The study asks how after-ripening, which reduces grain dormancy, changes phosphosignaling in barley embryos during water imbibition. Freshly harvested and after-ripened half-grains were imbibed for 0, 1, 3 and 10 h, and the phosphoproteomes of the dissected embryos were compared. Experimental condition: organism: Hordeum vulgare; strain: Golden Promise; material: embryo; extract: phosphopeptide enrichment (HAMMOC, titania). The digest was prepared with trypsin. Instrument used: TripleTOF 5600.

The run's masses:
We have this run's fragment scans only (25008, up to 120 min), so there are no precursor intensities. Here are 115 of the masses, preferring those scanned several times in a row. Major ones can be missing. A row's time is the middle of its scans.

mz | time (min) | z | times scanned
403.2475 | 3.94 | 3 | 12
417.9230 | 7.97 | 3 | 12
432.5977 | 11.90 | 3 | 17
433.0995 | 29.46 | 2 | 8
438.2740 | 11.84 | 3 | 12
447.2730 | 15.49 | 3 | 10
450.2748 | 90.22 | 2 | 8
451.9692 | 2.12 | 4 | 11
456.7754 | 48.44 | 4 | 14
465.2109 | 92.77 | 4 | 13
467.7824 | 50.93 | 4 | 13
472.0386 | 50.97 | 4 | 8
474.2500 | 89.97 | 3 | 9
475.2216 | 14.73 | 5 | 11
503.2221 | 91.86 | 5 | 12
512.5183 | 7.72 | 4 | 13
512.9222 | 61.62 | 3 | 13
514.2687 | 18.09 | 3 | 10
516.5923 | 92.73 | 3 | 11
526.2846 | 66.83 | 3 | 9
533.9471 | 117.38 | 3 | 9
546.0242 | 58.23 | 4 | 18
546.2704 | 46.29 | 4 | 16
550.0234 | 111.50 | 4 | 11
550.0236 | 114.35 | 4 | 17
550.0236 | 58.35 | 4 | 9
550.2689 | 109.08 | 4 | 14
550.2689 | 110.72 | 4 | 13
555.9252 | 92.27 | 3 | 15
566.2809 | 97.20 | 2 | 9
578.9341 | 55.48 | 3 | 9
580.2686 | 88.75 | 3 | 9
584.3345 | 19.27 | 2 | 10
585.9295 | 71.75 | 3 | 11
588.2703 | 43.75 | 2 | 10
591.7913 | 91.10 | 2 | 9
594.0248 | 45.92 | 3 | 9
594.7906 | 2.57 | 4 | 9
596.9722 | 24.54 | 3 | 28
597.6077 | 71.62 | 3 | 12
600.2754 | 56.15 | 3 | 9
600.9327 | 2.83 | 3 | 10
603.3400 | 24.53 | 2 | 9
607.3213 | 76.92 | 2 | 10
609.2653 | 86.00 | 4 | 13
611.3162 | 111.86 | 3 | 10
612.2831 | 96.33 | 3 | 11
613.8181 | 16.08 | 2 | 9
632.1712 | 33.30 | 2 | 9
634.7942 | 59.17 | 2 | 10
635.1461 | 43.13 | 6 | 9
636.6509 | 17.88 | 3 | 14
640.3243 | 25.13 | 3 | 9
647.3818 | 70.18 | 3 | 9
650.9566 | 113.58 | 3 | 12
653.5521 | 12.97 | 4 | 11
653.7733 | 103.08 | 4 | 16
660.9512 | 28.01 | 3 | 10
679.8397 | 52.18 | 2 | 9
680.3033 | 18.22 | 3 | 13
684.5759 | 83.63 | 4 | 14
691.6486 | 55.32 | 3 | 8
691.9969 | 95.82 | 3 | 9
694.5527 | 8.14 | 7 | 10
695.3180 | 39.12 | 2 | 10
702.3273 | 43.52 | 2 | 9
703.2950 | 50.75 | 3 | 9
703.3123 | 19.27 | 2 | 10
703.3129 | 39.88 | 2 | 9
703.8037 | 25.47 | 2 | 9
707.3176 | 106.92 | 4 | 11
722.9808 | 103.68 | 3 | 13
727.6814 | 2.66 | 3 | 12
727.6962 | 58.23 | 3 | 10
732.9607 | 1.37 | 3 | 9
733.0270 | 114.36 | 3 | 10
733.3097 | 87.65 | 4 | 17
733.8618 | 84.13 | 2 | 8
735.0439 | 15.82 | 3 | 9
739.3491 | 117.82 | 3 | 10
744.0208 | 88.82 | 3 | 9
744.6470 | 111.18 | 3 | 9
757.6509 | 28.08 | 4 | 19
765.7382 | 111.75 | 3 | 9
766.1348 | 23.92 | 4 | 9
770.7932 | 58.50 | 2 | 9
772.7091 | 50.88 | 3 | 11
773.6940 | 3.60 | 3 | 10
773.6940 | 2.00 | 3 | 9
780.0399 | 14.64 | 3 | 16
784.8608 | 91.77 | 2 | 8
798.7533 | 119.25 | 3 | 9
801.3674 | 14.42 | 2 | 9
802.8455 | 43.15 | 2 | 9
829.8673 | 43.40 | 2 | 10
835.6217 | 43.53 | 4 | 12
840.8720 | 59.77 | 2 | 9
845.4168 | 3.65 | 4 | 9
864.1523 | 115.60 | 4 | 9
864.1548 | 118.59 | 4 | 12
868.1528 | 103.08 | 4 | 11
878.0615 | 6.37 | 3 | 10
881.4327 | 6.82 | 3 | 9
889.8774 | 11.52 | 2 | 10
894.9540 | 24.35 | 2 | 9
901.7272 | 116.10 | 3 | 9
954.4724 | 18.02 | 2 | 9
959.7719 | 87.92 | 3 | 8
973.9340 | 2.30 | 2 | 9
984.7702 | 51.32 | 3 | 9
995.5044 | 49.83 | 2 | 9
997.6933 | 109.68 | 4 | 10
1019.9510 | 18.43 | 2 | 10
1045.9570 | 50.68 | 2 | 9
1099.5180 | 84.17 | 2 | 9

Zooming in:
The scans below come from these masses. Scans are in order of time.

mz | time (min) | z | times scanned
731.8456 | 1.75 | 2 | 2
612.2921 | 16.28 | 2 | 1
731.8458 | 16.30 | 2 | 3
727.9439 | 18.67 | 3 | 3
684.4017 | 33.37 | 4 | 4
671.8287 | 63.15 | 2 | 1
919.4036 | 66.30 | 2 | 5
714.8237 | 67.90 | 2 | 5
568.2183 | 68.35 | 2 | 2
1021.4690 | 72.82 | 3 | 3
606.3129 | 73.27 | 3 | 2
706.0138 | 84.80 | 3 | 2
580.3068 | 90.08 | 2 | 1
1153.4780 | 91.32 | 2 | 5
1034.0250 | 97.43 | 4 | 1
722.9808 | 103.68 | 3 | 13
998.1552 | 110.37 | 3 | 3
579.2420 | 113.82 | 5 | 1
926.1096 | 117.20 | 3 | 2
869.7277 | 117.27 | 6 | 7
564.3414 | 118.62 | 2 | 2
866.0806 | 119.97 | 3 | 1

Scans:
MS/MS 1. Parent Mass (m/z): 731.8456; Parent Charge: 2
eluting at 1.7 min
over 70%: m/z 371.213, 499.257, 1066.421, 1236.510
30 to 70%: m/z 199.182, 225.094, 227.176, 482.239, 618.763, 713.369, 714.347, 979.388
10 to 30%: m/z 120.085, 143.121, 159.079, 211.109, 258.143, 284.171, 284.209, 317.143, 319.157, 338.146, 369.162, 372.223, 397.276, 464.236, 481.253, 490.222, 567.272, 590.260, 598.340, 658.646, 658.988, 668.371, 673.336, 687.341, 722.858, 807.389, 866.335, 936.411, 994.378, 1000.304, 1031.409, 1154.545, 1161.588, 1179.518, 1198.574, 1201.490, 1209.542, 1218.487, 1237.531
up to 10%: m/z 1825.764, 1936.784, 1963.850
Likeliest peptide: LLGISC[+47.9847]DDVQSHK
Posterior probability: 0.70
Competing matches: LLGLSC[+47.9847]DDVQSHK [0.15]
What each peak is, taking the likeliest candidate:
199.182: a2+
227.176: b2+
258.143: int(GIS)
284.171: y2+
397.276: b4+
481.253: y4-H2O+
482.239: y4-NH3+
499.257: y4+
590.260: y10++
598.340: y5+
618.763: y11++
713.369: y6+
979.388: y8+
1066.421: y9+
1179.518: b11+
1218.487: y11-H2O+
1236.510: y11+

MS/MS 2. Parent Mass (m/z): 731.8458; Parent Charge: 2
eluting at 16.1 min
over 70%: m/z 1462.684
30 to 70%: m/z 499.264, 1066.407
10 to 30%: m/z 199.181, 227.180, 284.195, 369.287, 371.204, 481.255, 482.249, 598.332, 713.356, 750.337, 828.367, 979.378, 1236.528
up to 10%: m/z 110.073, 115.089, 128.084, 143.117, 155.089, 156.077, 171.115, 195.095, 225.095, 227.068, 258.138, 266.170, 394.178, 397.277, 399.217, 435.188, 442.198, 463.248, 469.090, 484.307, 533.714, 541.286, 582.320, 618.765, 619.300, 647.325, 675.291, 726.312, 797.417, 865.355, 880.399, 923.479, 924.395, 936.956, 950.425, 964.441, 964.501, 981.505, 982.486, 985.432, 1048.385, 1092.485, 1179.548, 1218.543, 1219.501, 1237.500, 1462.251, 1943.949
Likeliest peptide: LLGISC[+47.9847]DDVQSHK
Posterior probability: 0.70
Competing matches: LLGLSC[+47.9847]DDVQSHK [0.15]
What each peak is, taking the likeliest candidate:
110.073: H immonium
199.181: a2+
284.195: b3+
369.287: a4+
371.204: y3+
397.277: b4+
469.090: int(SC[+47.9847]DD)
481.255: y4-H2O+
484.307: b5+
499.264: y4+
533.714: y9++
598.332: y5+
618.765: y11++
675.291: y12++
713.356: y6+
750.337: b7+
865.355: b8+
964.441: b9+
979.378: y8+
1048.385: y9-H2O+
1066.407: y9+
1092.485: b10+
1219.501: y11-NH3+
1236.528: y11+
1462.684: precursor+

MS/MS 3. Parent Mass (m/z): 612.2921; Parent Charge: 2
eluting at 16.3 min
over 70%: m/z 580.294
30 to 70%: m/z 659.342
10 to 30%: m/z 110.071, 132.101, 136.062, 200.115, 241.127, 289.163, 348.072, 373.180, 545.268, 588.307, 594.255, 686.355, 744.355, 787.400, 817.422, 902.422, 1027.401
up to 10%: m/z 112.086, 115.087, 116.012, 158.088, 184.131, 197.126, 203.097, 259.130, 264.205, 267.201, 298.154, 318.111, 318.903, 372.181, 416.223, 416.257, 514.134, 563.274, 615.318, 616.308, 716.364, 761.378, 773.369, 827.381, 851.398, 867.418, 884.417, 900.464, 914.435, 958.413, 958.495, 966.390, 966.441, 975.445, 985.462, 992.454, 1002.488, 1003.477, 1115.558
Likeliest peptide: TRDTAAQTM[+15.9949]GR
Posterior probability: 0.90
What each peak is:
112.086: R-NH3 immonium
241.127: b2-NH3+
373.180: b3+
416.223: y4-CH4SO+
545.268: b5+
580.294: precursor-CH4SO++
588.307: a6+
615.318: y6-CH4SO+
616.308: b6+
686.355: y7-CH4SO+
716.364: a7+
744.355: b7+
851.398: y8+
966.441: y9+
992.454: b9+

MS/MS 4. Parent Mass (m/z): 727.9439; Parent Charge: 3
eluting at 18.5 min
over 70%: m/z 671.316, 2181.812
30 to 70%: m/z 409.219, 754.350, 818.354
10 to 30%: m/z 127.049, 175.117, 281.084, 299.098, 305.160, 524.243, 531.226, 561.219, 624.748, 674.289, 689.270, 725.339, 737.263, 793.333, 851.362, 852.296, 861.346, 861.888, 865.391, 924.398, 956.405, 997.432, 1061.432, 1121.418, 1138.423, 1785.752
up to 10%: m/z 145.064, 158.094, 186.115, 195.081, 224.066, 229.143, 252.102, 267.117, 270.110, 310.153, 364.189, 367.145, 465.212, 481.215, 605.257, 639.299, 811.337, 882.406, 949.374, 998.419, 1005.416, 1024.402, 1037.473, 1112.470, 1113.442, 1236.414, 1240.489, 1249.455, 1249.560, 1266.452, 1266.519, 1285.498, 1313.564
Likeliest peptide: GDGS[+79.9663]PSRDGPDDQM[+15.9949]FDSFR
Posterior probability: 0.95
What each peak is:
158.094: y1-NH3+
175.117: y1+
270.110: int(DGP)
299.098: b4-H3PO4+
305.160: y2-NH3+
409.219: y3+
524.243: y4+
531.226: y8++
671.316: y5+
737.263: b7+
754.350: y6-CH4SO+
811.337: b9-H3PO4+
818.354: y6+
852.296: b8+
882.406: y7-CH4SO+
956.405: y17-H3PO4++
997.432: y8-CH4SO+
1061.432: y8+
1112.470: y9-CH4SO+
1138.423: b12-H3PO4+
1236.414: b12+
1266.519: b13-H3PO4+
1785.752: y15+
2181.812: precursor+

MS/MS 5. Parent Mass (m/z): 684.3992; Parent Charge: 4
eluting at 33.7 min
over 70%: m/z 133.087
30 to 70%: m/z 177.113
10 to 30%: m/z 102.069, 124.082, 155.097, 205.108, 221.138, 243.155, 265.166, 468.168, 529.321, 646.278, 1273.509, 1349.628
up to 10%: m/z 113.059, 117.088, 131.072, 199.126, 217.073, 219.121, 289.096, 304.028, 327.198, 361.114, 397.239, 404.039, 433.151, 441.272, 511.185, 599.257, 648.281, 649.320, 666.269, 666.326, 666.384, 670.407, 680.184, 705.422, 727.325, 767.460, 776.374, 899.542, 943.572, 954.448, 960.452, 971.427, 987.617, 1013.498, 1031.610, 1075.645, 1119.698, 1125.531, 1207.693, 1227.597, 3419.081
Likeliest peptide: unknown

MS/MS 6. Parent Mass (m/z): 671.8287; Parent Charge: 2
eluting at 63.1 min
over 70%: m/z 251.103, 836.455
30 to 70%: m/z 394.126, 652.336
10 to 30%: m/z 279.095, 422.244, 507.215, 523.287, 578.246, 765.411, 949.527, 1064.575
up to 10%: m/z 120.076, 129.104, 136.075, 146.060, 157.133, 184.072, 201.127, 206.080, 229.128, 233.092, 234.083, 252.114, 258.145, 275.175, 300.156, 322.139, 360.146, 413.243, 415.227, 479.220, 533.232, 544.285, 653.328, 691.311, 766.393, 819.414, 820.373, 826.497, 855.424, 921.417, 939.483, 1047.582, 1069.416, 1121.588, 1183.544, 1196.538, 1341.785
Likeliest peptide: DYDIAIETFQK
Posterior probability: 0.99
What each peak is:
129.104: y1-H2O+
136.075: Y immonium
251.103: a2+
258.145: y2-NH3+
275.175: y2+
279.095: b2+
300.156: int(DIA)
394.126: b3+
413.243: int(DIAI)
422.244: y3+
507.215: b4+
523.287: y4+
578.246: b5+
652.336: y5+
765.411: y6+
819.414: y7-NH3+
820.373: b7+
836.455: y7+
921.417: b8+
949.527: y8+
1064.575: y9+
1196.538: b10+

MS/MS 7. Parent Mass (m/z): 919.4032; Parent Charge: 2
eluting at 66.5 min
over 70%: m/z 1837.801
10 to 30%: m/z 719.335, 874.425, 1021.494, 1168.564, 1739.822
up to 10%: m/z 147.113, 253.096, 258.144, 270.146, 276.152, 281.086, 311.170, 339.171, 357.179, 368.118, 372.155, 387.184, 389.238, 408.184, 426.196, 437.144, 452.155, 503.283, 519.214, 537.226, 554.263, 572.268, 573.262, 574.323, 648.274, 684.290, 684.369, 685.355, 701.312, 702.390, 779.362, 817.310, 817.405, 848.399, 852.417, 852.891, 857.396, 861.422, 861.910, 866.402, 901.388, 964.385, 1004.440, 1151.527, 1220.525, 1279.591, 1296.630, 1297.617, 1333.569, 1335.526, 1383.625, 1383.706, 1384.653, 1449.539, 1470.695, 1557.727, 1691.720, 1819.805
Likeliest peptide: S[+79.9663]ISSSQFFGDQANLEK
Posterior probability: 0.98
What each peak is:
147.113: y1+
253.096: a2+
258.144: y2-H2O+
270.146: b3-H3PO4+
276.152: y2+
281.086: b2+
357.179: b4-H3PO4+
368.118: b3+
389.238: y3+
437.144: b4-H2O+
503.283: y4+
572.268: b6-H3PO4+
574.323: y5+
684.369: y6-H2O+
685.355: y6-NH3+
702.390: y6+
719.335: b7-H3PO4+
779.362: y14++
817.310: b7+
817.405: y7+
857.396: y8-NH3+
866.402: b8-H3PO4+
874.425: y8+
964.385: b8+
1021.494: y9+
1151.527: y10-NH3+
1168.564: y10+
1279.591: y11-NH3+
1296.630: y11+
1335.526: b12+
1470.695: y13+
1557.727: y14+
1691.720: b15+
1837.801: precursor+

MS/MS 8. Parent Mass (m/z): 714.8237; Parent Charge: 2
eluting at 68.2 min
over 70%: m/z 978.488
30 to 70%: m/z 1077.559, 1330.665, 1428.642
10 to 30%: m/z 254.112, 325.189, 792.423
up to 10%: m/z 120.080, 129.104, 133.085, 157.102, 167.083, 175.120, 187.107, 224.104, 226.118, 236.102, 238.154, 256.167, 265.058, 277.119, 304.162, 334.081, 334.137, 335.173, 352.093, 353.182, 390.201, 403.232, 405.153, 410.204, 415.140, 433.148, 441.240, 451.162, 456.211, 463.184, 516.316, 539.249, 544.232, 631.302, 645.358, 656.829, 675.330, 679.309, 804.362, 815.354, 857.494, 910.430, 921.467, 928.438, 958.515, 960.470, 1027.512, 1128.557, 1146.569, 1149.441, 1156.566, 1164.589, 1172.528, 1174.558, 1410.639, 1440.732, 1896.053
Likeliest peptide: S[+79.9663]PSVGEFELVER
Posterior probability: 0.99
What each peak is:
120.080: F immonium
167.083: b2-H3PO4+
175.120: y1+
187.107: int(SV)
254.112: b3-H3PO4+
265.058: b2+
277.119: int(EF)
304.162: y2+
334.081: b3-H2O+
334.137: int(GEF)
352.093: b3+
353.182: b4-H3PO4+
390.201: int(FEL)
403.232: y3+
410.204: b5-H3PO4+
433.148: b4-H2O+
451.162: b4+
463.184: int(GEFE)
516.316: y4+
539.249: b6-H3PO4+
645.358: y5+
792.423: y6+
815.354: b8-H3PO4+
921.467: y7+
928.438: b9-H3PO4+
960.470: y8-H2O+
978.488: y8+
1027.512: b10-H3PO4+
1077.559: y9+
1146.569: y10-H2O+
1156.566: b11-H3PO4+
1164.589: y10+
1428.642: precursor+

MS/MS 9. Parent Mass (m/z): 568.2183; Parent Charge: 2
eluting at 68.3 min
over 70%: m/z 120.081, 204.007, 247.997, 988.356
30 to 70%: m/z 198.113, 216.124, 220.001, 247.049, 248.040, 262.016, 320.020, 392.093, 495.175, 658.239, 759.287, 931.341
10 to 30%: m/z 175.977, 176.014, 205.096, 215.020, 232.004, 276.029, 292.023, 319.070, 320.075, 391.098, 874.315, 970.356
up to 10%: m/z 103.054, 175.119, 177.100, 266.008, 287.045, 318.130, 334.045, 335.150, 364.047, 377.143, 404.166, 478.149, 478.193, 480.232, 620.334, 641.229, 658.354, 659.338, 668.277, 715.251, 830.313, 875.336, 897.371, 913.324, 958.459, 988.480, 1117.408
Likeliest peptide: FGGDTYC[+57.0215]C[+57.0215]R
Posterior probability: 0.99
What each peak is:
120.081: F immonium
175.119: y1+
177.100: a2+
205.096: b2+
335.150: y2+
377.143: b4+
478.149: y3-NH3+
478.193: b5+
495.175: y3+
658.239: y4+
759.287: y5+
874.315: y6+
913.324: y7-H2O+
931.341: y7+
970.356: y8-H2O+
988.356: y8+

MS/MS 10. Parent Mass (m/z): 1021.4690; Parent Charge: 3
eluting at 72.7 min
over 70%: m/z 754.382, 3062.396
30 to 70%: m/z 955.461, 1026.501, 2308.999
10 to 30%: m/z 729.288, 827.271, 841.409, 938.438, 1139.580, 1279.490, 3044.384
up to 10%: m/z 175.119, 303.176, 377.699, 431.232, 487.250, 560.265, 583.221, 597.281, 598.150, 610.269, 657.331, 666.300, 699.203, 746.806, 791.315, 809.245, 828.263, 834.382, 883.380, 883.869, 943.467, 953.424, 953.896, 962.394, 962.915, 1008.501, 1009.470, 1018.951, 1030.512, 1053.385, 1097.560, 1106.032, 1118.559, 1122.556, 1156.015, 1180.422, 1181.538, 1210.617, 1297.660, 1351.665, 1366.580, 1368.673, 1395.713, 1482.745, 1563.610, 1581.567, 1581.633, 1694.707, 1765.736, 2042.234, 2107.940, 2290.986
Likeliest peptide: M[+15.9949]T[+79.9663]PGDTGAPQQVSSGALASALANSPPEQQR
Posterior probability: 0.95
What each peak is:
175.119: y1+
303.176: y2+
377.699: y6++
431.232: y3+
598.150: b5+
657.331: y5+
699.203: b6+
729.288: b8-H3PO4+
754.382: y6+
809.245: b8-H2O+
827.271: b8+
841.409: y7+
938.438: y8-NH3+
955.461: y8+
1008.501: y9-H2O+
1009.470: y9-NH3+
1026.501: y9+
1118.559: y22++
1122.556: y10-NH3+
1139.580: y10+
1180.422: b11+
1181.538: b12-H3PO4+
1210.617: y11+
1279.490: b12+
1297.660: y12+
1351.665: y13-NH3+
1368.673: y13+
1563.610: b16-H2O+
1581.633: b16+
1694.707: b17+
1765.736: b18+
2107.940: b22+
2290.986: b24-H2O+
2308.999: b24+
3062.396: precursor+

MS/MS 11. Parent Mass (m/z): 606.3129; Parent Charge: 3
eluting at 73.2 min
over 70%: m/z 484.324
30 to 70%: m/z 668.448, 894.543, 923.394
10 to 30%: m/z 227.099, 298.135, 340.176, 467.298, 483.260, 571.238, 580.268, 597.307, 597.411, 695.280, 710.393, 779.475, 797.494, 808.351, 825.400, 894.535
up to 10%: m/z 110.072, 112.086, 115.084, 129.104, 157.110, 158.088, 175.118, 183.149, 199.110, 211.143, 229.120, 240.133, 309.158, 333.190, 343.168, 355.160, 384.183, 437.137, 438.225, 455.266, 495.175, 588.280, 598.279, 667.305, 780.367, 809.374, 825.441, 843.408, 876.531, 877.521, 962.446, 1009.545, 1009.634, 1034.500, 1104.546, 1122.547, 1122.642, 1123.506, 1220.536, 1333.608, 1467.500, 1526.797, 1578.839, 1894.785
Likeliest peptide: KEGS[+79.9663]VNIDPEALPLVR
Posterior probability: 0.99
What each peak is:
112.086: R-NH3 immonium
157.110: y1-H2O+
158.088: b3++
175.118: y1+
183.149: int(LP-CO)
211.143: int(LP)
229.120: int(ID)
240.133: b2-H2O+
298.135: b3-NH3+
384.183: b4-H3PO4+
467.298: y4-NH3+
483.260: b5-H3PO4+
484.324: y4+
597.307: b6-H3PO4+
597.411: y5+
667.305: b12++
668.448: y6+
695.280: b6+
710.393: b7-H3PO4+
779.475: y7-H2O+
780.367: a7+
797.494: y7+
808.351: b7+
825.400: b8-H3PO4+
876.531: y8-H2O+
877.521: y8-NH3+
894.543: y8+
923.394: b8+
1122.547: b11-H3PO4+
1122.642: y10+
1220.536: b11+
1333.608: b12+

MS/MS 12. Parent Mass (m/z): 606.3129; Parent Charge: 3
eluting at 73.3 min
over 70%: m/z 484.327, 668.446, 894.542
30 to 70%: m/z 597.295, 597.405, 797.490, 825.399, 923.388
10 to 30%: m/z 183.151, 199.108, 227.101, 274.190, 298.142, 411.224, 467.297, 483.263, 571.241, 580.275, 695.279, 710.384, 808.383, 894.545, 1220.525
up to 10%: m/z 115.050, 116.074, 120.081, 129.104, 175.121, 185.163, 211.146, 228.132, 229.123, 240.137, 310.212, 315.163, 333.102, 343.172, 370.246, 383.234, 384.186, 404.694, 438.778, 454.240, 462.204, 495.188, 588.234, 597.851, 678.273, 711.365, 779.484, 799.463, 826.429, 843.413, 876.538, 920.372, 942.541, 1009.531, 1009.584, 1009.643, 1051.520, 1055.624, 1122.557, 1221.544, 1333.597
The same precursor as scan 11 and at about the same time. Recurring here: scan 11's b11+, b12+, y1+, y4+, y5+, y6+, y7+ and y8+.
Likeliest peptide: KEGS[+79.9663]VNIDPEALPLVR
Posterior probability: 0.99
What each peak is:
175.121: y1+
183.151: int(LP-CO)
211.146: int(LP)
240.137: b2-H2O+
274.190: y2+
298.142: b3-NH3+
310.212: int(PLV)
315.163: b3+
370.246: y3-NH3+
384.186: b4-H3PO4+
411.224: int(PEAL)
462.204: b8++
467.297: y4-NH3+
483.263: b5-H3PO4+
484.327: y4+
597.295: b6-H3PO4+
597.405: y5+
668.446: y6+
695.279: b6+
710.384: b7-H3PO4+
779.484: y7-H2O+
797.490: y7+
825.399: b8-H3PO4+
876.538: y8-H2O+
894.542: y8+
923.388: b8+
1009.584: y9+
1051.520: b10-H3PO4+
1122.557: b11-H3PO4+
1220.525: b11+
1333.597: b12+

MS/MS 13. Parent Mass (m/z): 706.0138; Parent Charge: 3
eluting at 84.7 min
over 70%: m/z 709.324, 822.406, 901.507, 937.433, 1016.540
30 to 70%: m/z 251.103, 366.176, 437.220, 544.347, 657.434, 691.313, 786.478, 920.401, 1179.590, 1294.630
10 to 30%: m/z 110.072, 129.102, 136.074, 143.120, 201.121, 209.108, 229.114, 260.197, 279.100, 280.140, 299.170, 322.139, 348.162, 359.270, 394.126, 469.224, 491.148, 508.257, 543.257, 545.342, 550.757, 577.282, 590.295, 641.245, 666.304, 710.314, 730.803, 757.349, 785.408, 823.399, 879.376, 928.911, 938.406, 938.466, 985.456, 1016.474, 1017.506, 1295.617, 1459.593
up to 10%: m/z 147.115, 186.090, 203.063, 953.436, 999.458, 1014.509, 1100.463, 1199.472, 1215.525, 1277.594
Likeliest peptide: DLHAASNIDYDDEINAVLK
Posterior probability: 0.99
What each peak is:
110.072: H immonium
129.102: y1-H2O+
136.074: Y immonium
147.115: y1+
201.121: a2+
229.114: b2+
251.103: int(DY-CO)
260.197: y2+
279.100: int(DY)
280.140: int(HAA)
299.170: int(INA)
348.162: b3-H2O+
359.270: y3+
366.176: b3+
394.126: int(DYD)
437.220: b4+
469.224: b9++
508.257: b5+
544.347: y5+
550.757: b10++
577.282: b6-H2O+
590.295: y10++
657.434: y6+
691.313: b7-H2O+
709.324: b7+
786.478: y7+
822.406: b8+
879.376: b16++
901.507: y8+
920.401: b9-NH3+
928.911: b17++
937.433: b9+
985.456: b18++
1016.540: y9+
1179.590: y10+
1215.525: b11+
1277.594: y11-NH3+
1294.630: y11+
1459.593: b13+

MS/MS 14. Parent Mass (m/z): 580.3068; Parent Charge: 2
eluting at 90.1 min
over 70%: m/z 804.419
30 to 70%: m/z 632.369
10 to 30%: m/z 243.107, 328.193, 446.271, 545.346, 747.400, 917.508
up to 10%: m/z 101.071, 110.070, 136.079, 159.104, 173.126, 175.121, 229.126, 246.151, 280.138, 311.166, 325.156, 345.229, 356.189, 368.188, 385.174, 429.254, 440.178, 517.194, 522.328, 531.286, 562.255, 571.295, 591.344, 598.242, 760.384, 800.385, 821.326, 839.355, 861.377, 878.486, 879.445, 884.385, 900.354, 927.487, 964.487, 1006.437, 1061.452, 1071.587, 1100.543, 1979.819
Likeliest peptide: AGNLGDSVTVAR
Posterior probability: 0.99
What each peak is:
101.071: a2+
175.121: y1+
229.126: y2-NH3+
243.107: b3+
328.193: y3-NH3+
345.229: y3+
356.189: b4+
446.271: y4+
545.346: y5+
571.295: precursor-H2O++
598.242: b7-NH3+
632.369: y6+
747.400: y7+
804.419: y8+
917.508: y9+

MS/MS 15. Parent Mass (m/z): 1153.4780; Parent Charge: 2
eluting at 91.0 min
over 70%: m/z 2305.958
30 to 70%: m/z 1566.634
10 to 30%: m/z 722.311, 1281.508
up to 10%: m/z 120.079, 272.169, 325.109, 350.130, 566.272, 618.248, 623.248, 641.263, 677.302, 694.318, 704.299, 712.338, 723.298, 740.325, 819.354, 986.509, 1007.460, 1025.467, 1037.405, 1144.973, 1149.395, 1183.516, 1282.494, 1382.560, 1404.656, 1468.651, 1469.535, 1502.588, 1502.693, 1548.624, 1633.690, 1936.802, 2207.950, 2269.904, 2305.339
Likeliest peptide: GFFDSSVPSTPM[+15.9949]YNSSFS[+79.9663]PR
Posterior probability: 0.70
Competing matches: GFFDSSVPSTPM[+15.9949]YNSS[+79.9663]FSPR [0.15]
What each peak is, taking the likeliest candidate:
120.079: F immonium
272.169: y2+
623.248: b6-H2O+
641.263: b6+
712.338: a7+
722.311: b7-H2O+
740.325: b7+
819.354: b8-H2O+
1007.460: b10-H2O+
1025.467: b10+
1037.405: y8+
1144.973: precursor-NH3++
1183.516: y10-H3PO4+
1281.508: y10+
1382.560: y11+
1468.651: y13-H3PO4+
1548.624: y13-H2O+
1566.634: y13+
1633.690: b15+
1936.802: b18-H3PO4+
2305.958: precursor+

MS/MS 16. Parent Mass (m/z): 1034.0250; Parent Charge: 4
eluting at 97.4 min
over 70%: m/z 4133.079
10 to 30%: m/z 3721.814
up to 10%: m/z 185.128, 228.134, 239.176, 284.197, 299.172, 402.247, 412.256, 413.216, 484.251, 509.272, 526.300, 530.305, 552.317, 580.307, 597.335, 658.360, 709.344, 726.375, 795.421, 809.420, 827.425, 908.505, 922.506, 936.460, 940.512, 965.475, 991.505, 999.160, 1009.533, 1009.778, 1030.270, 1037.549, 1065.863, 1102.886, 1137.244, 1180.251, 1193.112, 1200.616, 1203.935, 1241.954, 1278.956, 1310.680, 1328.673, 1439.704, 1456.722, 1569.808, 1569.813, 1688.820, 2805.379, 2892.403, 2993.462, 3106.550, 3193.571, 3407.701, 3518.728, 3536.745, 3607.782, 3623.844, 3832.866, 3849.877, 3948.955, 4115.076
Likeliest peptide: IAVQNAETLSLTSPRS[+79.9663]PTGSTTSALLQQYELHQQQVR
Posterior probability: 0.55
Competing matches: IAVQNAETLSLTS[+79.9663]PRSPTGSTTSALLQQYELHQQQVR [0.30]
What each peak is, taking the likeliest candidate:
185.128: b2+
228.134: int(VQ)
284.197: b3+
299.172: int(AVQ)
402.247: y3+
412.256: b4+
413.216: int(AVQN)
484.251: int(QQQV)
509.272: b5-NH3+
526.300: b5+
530.305: y4+
580.307: b6-NH3+
597.335: b6+
658.360: y5+
709.344: b7-NH3+
726.375: b7+
795.421: y6+
809.420: b8-H2O+
827.425: b8+
908.505: y7+
922.506: b9-H2O+
940.512: b9+
965.475: b18-NH3++
1009.533: precursor-H3PO4++++
1009.778: precursor-H3PO4++++ iso1
1037.549: y8+
1102.886: y29+++
1193.112: y21++
1200.616: y9+
1328.673: y10+
1439.704: y11-NH3+
1456.722: y11+
1569.813: y12+
2805.379: b27+
2892.403: y25+
2993.462: y26+
3106.550: y27+
3193.571: y28+
3407.701: y30+
3518.728: y31-H2O+
3536.745: y31+
3607.782: y32+
3623.844: y33-H3PO4+
3721.814: y33+
3832.866: y34-NH3+
3849.877: y34+
3948.955: y35+
4133.079: precursor+

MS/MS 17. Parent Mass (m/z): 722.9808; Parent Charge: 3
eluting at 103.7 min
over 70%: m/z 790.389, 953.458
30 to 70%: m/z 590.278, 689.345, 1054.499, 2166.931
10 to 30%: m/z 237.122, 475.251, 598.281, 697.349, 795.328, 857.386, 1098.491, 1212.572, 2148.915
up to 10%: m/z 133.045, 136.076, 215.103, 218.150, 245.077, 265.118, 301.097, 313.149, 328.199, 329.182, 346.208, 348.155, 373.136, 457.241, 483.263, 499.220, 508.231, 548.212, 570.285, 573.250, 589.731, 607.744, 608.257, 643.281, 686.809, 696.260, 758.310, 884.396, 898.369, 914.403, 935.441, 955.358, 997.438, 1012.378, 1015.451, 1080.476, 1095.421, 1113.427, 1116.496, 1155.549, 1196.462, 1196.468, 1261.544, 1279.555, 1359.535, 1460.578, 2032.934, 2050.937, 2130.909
Likeliest peptide: VDS[+79.9663]KGEVC[+57.0215]GTTYTVDEQAK
Posterior probability: 0.99
What each peak is:
136.076: Y immonium
215.103: b2+
218.150: y2+
237.122: int(TY-CO)
245.077: int(DE)
265.118: int(TY)
328.199: y3-H2O+
329.182: y3-NH3+
346.208: y3+
373.136: int(DEQ)
457.241: y4-H2O+
475.251: y4+
508.231: b10-H3PO4++
548.212: b10-H2O++
573.250: y5-NH3+
590.278: y5+
598.281: b6-H3PO4+
607.744: b11++
686.809: y12++
689.345: y6+
696.260: b6+
697.349: b7-H3PO4+
790.389: y7+
795.328: b7+
857.386: b8-H3PO4+
914.403: b9-H3PO4+
935.441: y8-H2O+
953.458: y8+
955.358: b8+
1012.378: b9+
1015.451: b10-H3PO4+
1054.499: y9+
1095.421: b10-H2O+
1113.427: b10+
1116.496: b11-H3PO4+
1155.549: y10+
1196.468: b11-H2O+
1212.572: y11+
1279.555: b12-H3PO4+
1359.535: b12-H2O+
1460.578: b13-H2O+
2166.931: precursor+

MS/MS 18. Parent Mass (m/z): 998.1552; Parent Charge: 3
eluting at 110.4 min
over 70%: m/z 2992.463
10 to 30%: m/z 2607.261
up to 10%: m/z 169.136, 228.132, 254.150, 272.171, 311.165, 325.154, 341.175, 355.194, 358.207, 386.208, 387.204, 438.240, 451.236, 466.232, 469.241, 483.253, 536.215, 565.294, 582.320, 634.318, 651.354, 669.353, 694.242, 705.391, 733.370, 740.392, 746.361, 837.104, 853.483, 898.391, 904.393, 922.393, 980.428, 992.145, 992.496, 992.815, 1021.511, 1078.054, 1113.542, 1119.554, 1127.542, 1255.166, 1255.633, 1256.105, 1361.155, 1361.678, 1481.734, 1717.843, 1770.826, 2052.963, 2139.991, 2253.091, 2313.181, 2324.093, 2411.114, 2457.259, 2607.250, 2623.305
Likeliest peptide: ASLNPVSALSGSLTDNNSTNFRPIPS[+79.9663]PR
Posterior probability: 0.90
What each peak is:
228.132: int(LN)
254.150: b3-H2O+
272.171: y2+
325.154: y5++
355.194: int(PVSA)
358.207: a4+
386.208: b4+
438.240: y4-H3PO4+
466.232: b5-NH3+
483.253: b5+
536.215: y4+
565.294: b6-NH3+
582.320: b6+
651.354: b7-H2O+
669.353: b7+
740.392: b8+
746.361: y6+
853.483: b9+
992.145: precursor-H2O+++
992.496: precursor-NH3+++
1021.511: y19-H3PO4++
1078.054: y20-H3PO4++
1255.166: y24-H3PO4++
1361.155: b26++
1481.734: y13-H3PO4+
2052.963: y18+
2139.991: y19+
2253.091: y20+
2313.181: y22-H3PO4+
2324.093: y21+
2411.114: y22+
2457.259: b24+
2607.261: y24+
2623.305: b26-H3PO4+
2992.463: precursor+

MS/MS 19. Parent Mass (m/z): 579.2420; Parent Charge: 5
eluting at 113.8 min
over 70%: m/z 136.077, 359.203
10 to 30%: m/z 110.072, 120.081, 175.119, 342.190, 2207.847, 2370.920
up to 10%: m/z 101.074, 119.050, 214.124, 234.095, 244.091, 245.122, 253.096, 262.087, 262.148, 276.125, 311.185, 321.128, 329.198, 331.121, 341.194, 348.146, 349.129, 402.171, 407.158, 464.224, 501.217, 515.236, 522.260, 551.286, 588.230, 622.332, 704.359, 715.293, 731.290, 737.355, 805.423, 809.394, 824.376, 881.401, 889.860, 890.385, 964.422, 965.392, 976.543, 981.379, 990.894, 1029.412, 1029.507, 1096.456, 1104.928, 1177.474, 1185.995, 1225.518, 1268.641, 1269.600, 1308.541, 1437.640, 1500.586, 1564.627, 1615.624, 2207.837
Likeliest peptide: NNHYDGAM[+15.9949]NFM[+15.9949]HRDEEVDYYPSR
Posterior probability: 0.90
What each peak is:
110.072: H immonium
120.081: F immonium
136.077: Y immonium
175.119: y1+
244.091: int(DGA)
245.122: y2-NH3+
262.087: int(M[+15.9949]N)
262.148: y2+
341.194: y3-H2O+
348.146: b3-H2O+
349.129: b3-NH3+
359.203: y3+
407.158: int(YDGA)
522.260: y4+
881.401: y7-H2O+
1096.456: y17++
2207.847: b18+
2370.920: b19+

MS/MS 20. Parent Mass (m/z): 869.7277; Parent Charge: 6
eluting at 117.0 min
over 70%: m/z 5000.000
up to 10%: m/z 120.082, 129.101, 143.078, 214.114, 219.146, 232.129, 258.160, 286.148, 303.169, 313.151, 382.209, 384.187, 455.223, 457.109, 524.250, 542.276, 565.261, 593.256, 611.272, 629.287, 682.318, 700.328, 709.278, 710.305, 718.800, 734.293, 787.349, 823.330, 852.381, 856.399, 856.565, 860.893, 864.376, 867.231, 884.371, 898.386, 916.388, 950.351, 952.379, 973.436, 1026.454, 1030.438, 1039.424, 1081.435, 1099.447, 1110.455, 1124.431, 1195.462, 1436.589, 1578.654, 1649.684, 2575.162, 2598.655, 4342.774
Likeliest peptide: no confident match

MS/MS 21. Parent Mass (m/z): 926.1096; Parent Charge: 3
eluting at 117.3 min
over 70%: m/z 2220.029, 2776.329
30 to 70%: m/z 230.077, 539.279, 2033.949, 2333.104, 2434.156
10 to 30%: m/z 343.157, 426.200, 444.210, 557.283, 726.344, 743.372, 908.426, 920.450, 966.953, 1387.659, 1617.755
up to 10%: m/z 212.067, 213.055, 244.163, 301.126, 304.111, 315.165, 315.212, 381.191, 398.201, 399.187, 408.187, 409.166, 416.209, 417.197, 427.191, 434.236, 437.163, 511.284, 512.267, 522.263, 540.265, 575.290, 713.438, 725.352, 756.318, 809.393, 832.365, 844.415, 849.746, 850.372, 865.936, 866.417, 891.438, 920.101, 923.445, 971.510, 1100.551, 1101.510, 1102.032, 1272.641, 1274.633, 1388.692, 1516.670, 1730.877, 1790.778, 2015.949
Likeliest peptide: DNLTLWTSDITEDTAEEEIREAPK
Posterior probability: 0.99
What each peak is:
212.067: b2-H2O+
230.077: b2+
244.163: y2+
304.111: int(TSD)
315.165: a3+
343.157: b3+
417.197: int(TSDI)
426.200: b4-H2O+
427.191: b4-NH3+
444.210: b4+
539.279: b5-H2O+
540.265: b5-NH3+
557.283: b5+
713.438: y6+
725.352: b6-H2O+
726.344: b6-NH3+
743.372: b6+
809.393: y14++
844.415: b7+
849.746: y22+++
865.936: y15++
920.101: precursor-H2O+++
920.450: precursor-NH3+++
923.445: y16++
966.953: y17++
971.510: y8+
1100.551: y9+
1101.510: y19-H2O++
1272.641: y11+
1387.659: y12+
1617.755: y14+
1730.877: y15+
2015.949: y18-H2O+
2033.949: y18+
2220.029: y19+
2333.104: b20+
2434.156: y21+
2776.329: precursor+

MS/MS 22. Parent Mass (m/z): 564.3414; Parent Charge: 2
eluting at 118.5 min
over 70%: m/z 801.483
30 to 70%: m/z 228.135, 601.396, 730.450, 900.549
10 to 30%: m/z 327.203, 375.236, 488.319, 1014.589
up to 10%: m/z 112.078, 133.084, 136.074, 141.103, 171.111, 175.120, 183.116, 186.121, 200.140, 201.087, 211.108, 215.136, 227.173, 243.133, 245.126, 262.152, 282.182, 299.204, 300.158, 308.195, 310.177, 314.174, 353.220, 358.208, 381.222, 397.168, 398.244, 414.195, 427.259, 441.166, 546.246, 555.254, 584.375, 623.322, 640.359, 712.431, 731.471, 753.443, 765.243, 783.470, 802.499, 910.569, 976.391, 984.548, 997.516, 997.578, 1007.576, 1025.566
Likeliest peptide: INVAELLLSR
Posterior probability: 0.99
What each peak is:
171.111: int(VA)
175.120: y1+
200.140: a2+
201.087: int(AE)
211.108: b2-NH3+
228.135: b2+
243.133: int(EL)
245.126: y2-NH3+
262.152: y2+
299.204: a3+
300.158: int(VAE)
310.177: b3-NH3+
314.174: int(AEL)
327.203: b3+
358.208: y3-NH3+
375.236: y3+
398.244: b4+
488.319: y4+
584.375: y5-NH3+
601.396: y5+
640.359: b6+
712.431: y6-H2O+
730.450: y6+
753.443: b7+
783.470: y7-H2O+
801.483: y7+
900.549: y8+
997.578: y9-NH3+
1014.589: y9+

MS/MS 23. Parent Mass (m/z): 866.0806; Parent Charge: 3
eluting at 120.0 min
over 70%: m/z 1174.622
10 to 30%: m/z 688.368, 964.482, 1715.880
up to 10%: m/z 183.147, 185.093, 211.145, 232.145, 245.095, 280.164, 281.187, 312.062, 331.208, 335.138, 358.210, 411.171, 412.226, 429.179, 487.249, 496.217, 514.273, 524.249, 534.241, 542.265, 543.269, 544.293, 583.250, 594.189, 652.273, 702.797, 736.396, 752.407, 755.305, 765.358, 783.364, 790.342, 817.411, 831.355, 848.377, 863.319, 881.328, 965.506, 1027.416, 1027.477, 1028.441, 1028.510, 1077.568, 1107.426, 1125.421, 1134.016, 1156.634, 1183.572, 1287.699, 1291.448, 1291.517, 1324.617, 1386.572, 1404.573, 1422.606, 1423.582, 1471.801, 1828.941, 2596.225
Likeliest peptide: SGS[+79.9663]PNASSLPM[+15.9949]PSIPIFEGSNVVGR
Posterior probability: 0.70
Competing matches: S[+79.9663]GSPNASSLPM[+15.9949]PSIPIFEGSNVVGR [0.20]
What each peak is, taking the likeliest candidate:
183.147: int(LP-CO)
185.093: int(PS)
211.145: int(LP)
232.145: y2+
245.095: int(PM[+15.9949])
312.062: b3+
331.208: y3+
358.210: int(PIF)
429.179: int(PM[+15.9949]PS)
496.217: b6-H3PO4+
542.265: int(PM[+15.9949]PSI)
583.250: b7-H3PO4+
594.189: b6+
688.368: y7+
736.396: y14++
783.364: b9-H3PO4+
817.411: y8+
863.319: b9-H2O+
881.328: b9+
964.482: y9+
1028.510: y20-H2O++
1077.568: y10+
1107.426: b11-H2O+
1125.421: b11+
1174.622: y11+
1287.699: y12+
1291.517: b13-H2O+
1324.617: b14-H3PO4+
1404.573: b14-H2O+
1422.606: b14+
1471.801: y14+
1715.880: y16+
1828.941: y17+

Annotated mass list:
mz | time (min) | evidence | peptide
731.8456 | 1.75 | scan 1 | LLGISC[+47.9847]DDVQSHK (I or L uncertain)
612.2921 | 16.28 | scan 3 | TRDTAAQTM[+15.9949]GR
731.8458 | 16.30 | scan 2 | LLGISC[+47.9847]DDVQSHK (I or L uncertain)
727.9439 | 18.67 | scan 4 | GDGS[+79.9663]PSRDGPDDQM[+15.9949]FDSFR
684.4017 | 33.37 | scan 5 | no label
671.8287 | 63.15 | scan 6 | DYDIAIETFQK
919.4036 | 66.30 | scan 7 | S[+79.9663]ISSSQFFGDQANLEK
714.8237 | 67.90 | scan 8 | S[+79.9663]PSVGEFELVER
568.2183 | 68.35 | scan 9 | FGGDTYC[+57.0215]C[+57.0215]R
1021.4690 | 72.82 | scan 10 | M[+15.9949]T[+79.9663]PGDTGAPQQVSSGALASALANSPPEQQR
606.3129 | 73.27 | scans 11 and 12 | KEGS[+79.9663]VNIDPEALPLVR
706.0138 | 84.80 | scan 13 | DLHAASNIDYDDEINAVLK
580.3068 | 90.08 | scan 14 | AGNLGDSVTVAR
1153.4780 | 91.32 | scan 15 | GFFDSSVPSTPM[+15.9949]YNSSFS[+79.9663]PR (site uncertain)
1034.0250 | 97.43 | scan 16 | IAVQNAETLSLTSPRS[+79.9663]PTGSTTSALLQQYELHQQQVR (site uncertain)
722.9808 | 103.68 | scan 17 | VDS[+79.9663]KGEVC[+57.0215]GTTYTVDEQAK
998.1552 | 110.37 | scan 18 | ASLNPVSALSGSLTDNNSTNFRPIPS[+79.9663]PR
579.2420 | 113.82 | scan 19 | NNHYDGAM[+15.9949]NFM[+15.9949]HRDEEVDYYPSR
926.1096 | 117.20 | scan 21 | DNLTLWTSDITEDTAEEEIREAPK
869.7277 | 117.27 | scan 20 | no label
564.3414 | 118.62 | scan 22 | INVAELLLSR
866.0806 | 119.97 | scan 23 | SGS[+79.9663]PNASSLPM[+15.9949]PSIPIFEGSNVVGR (site uncertain)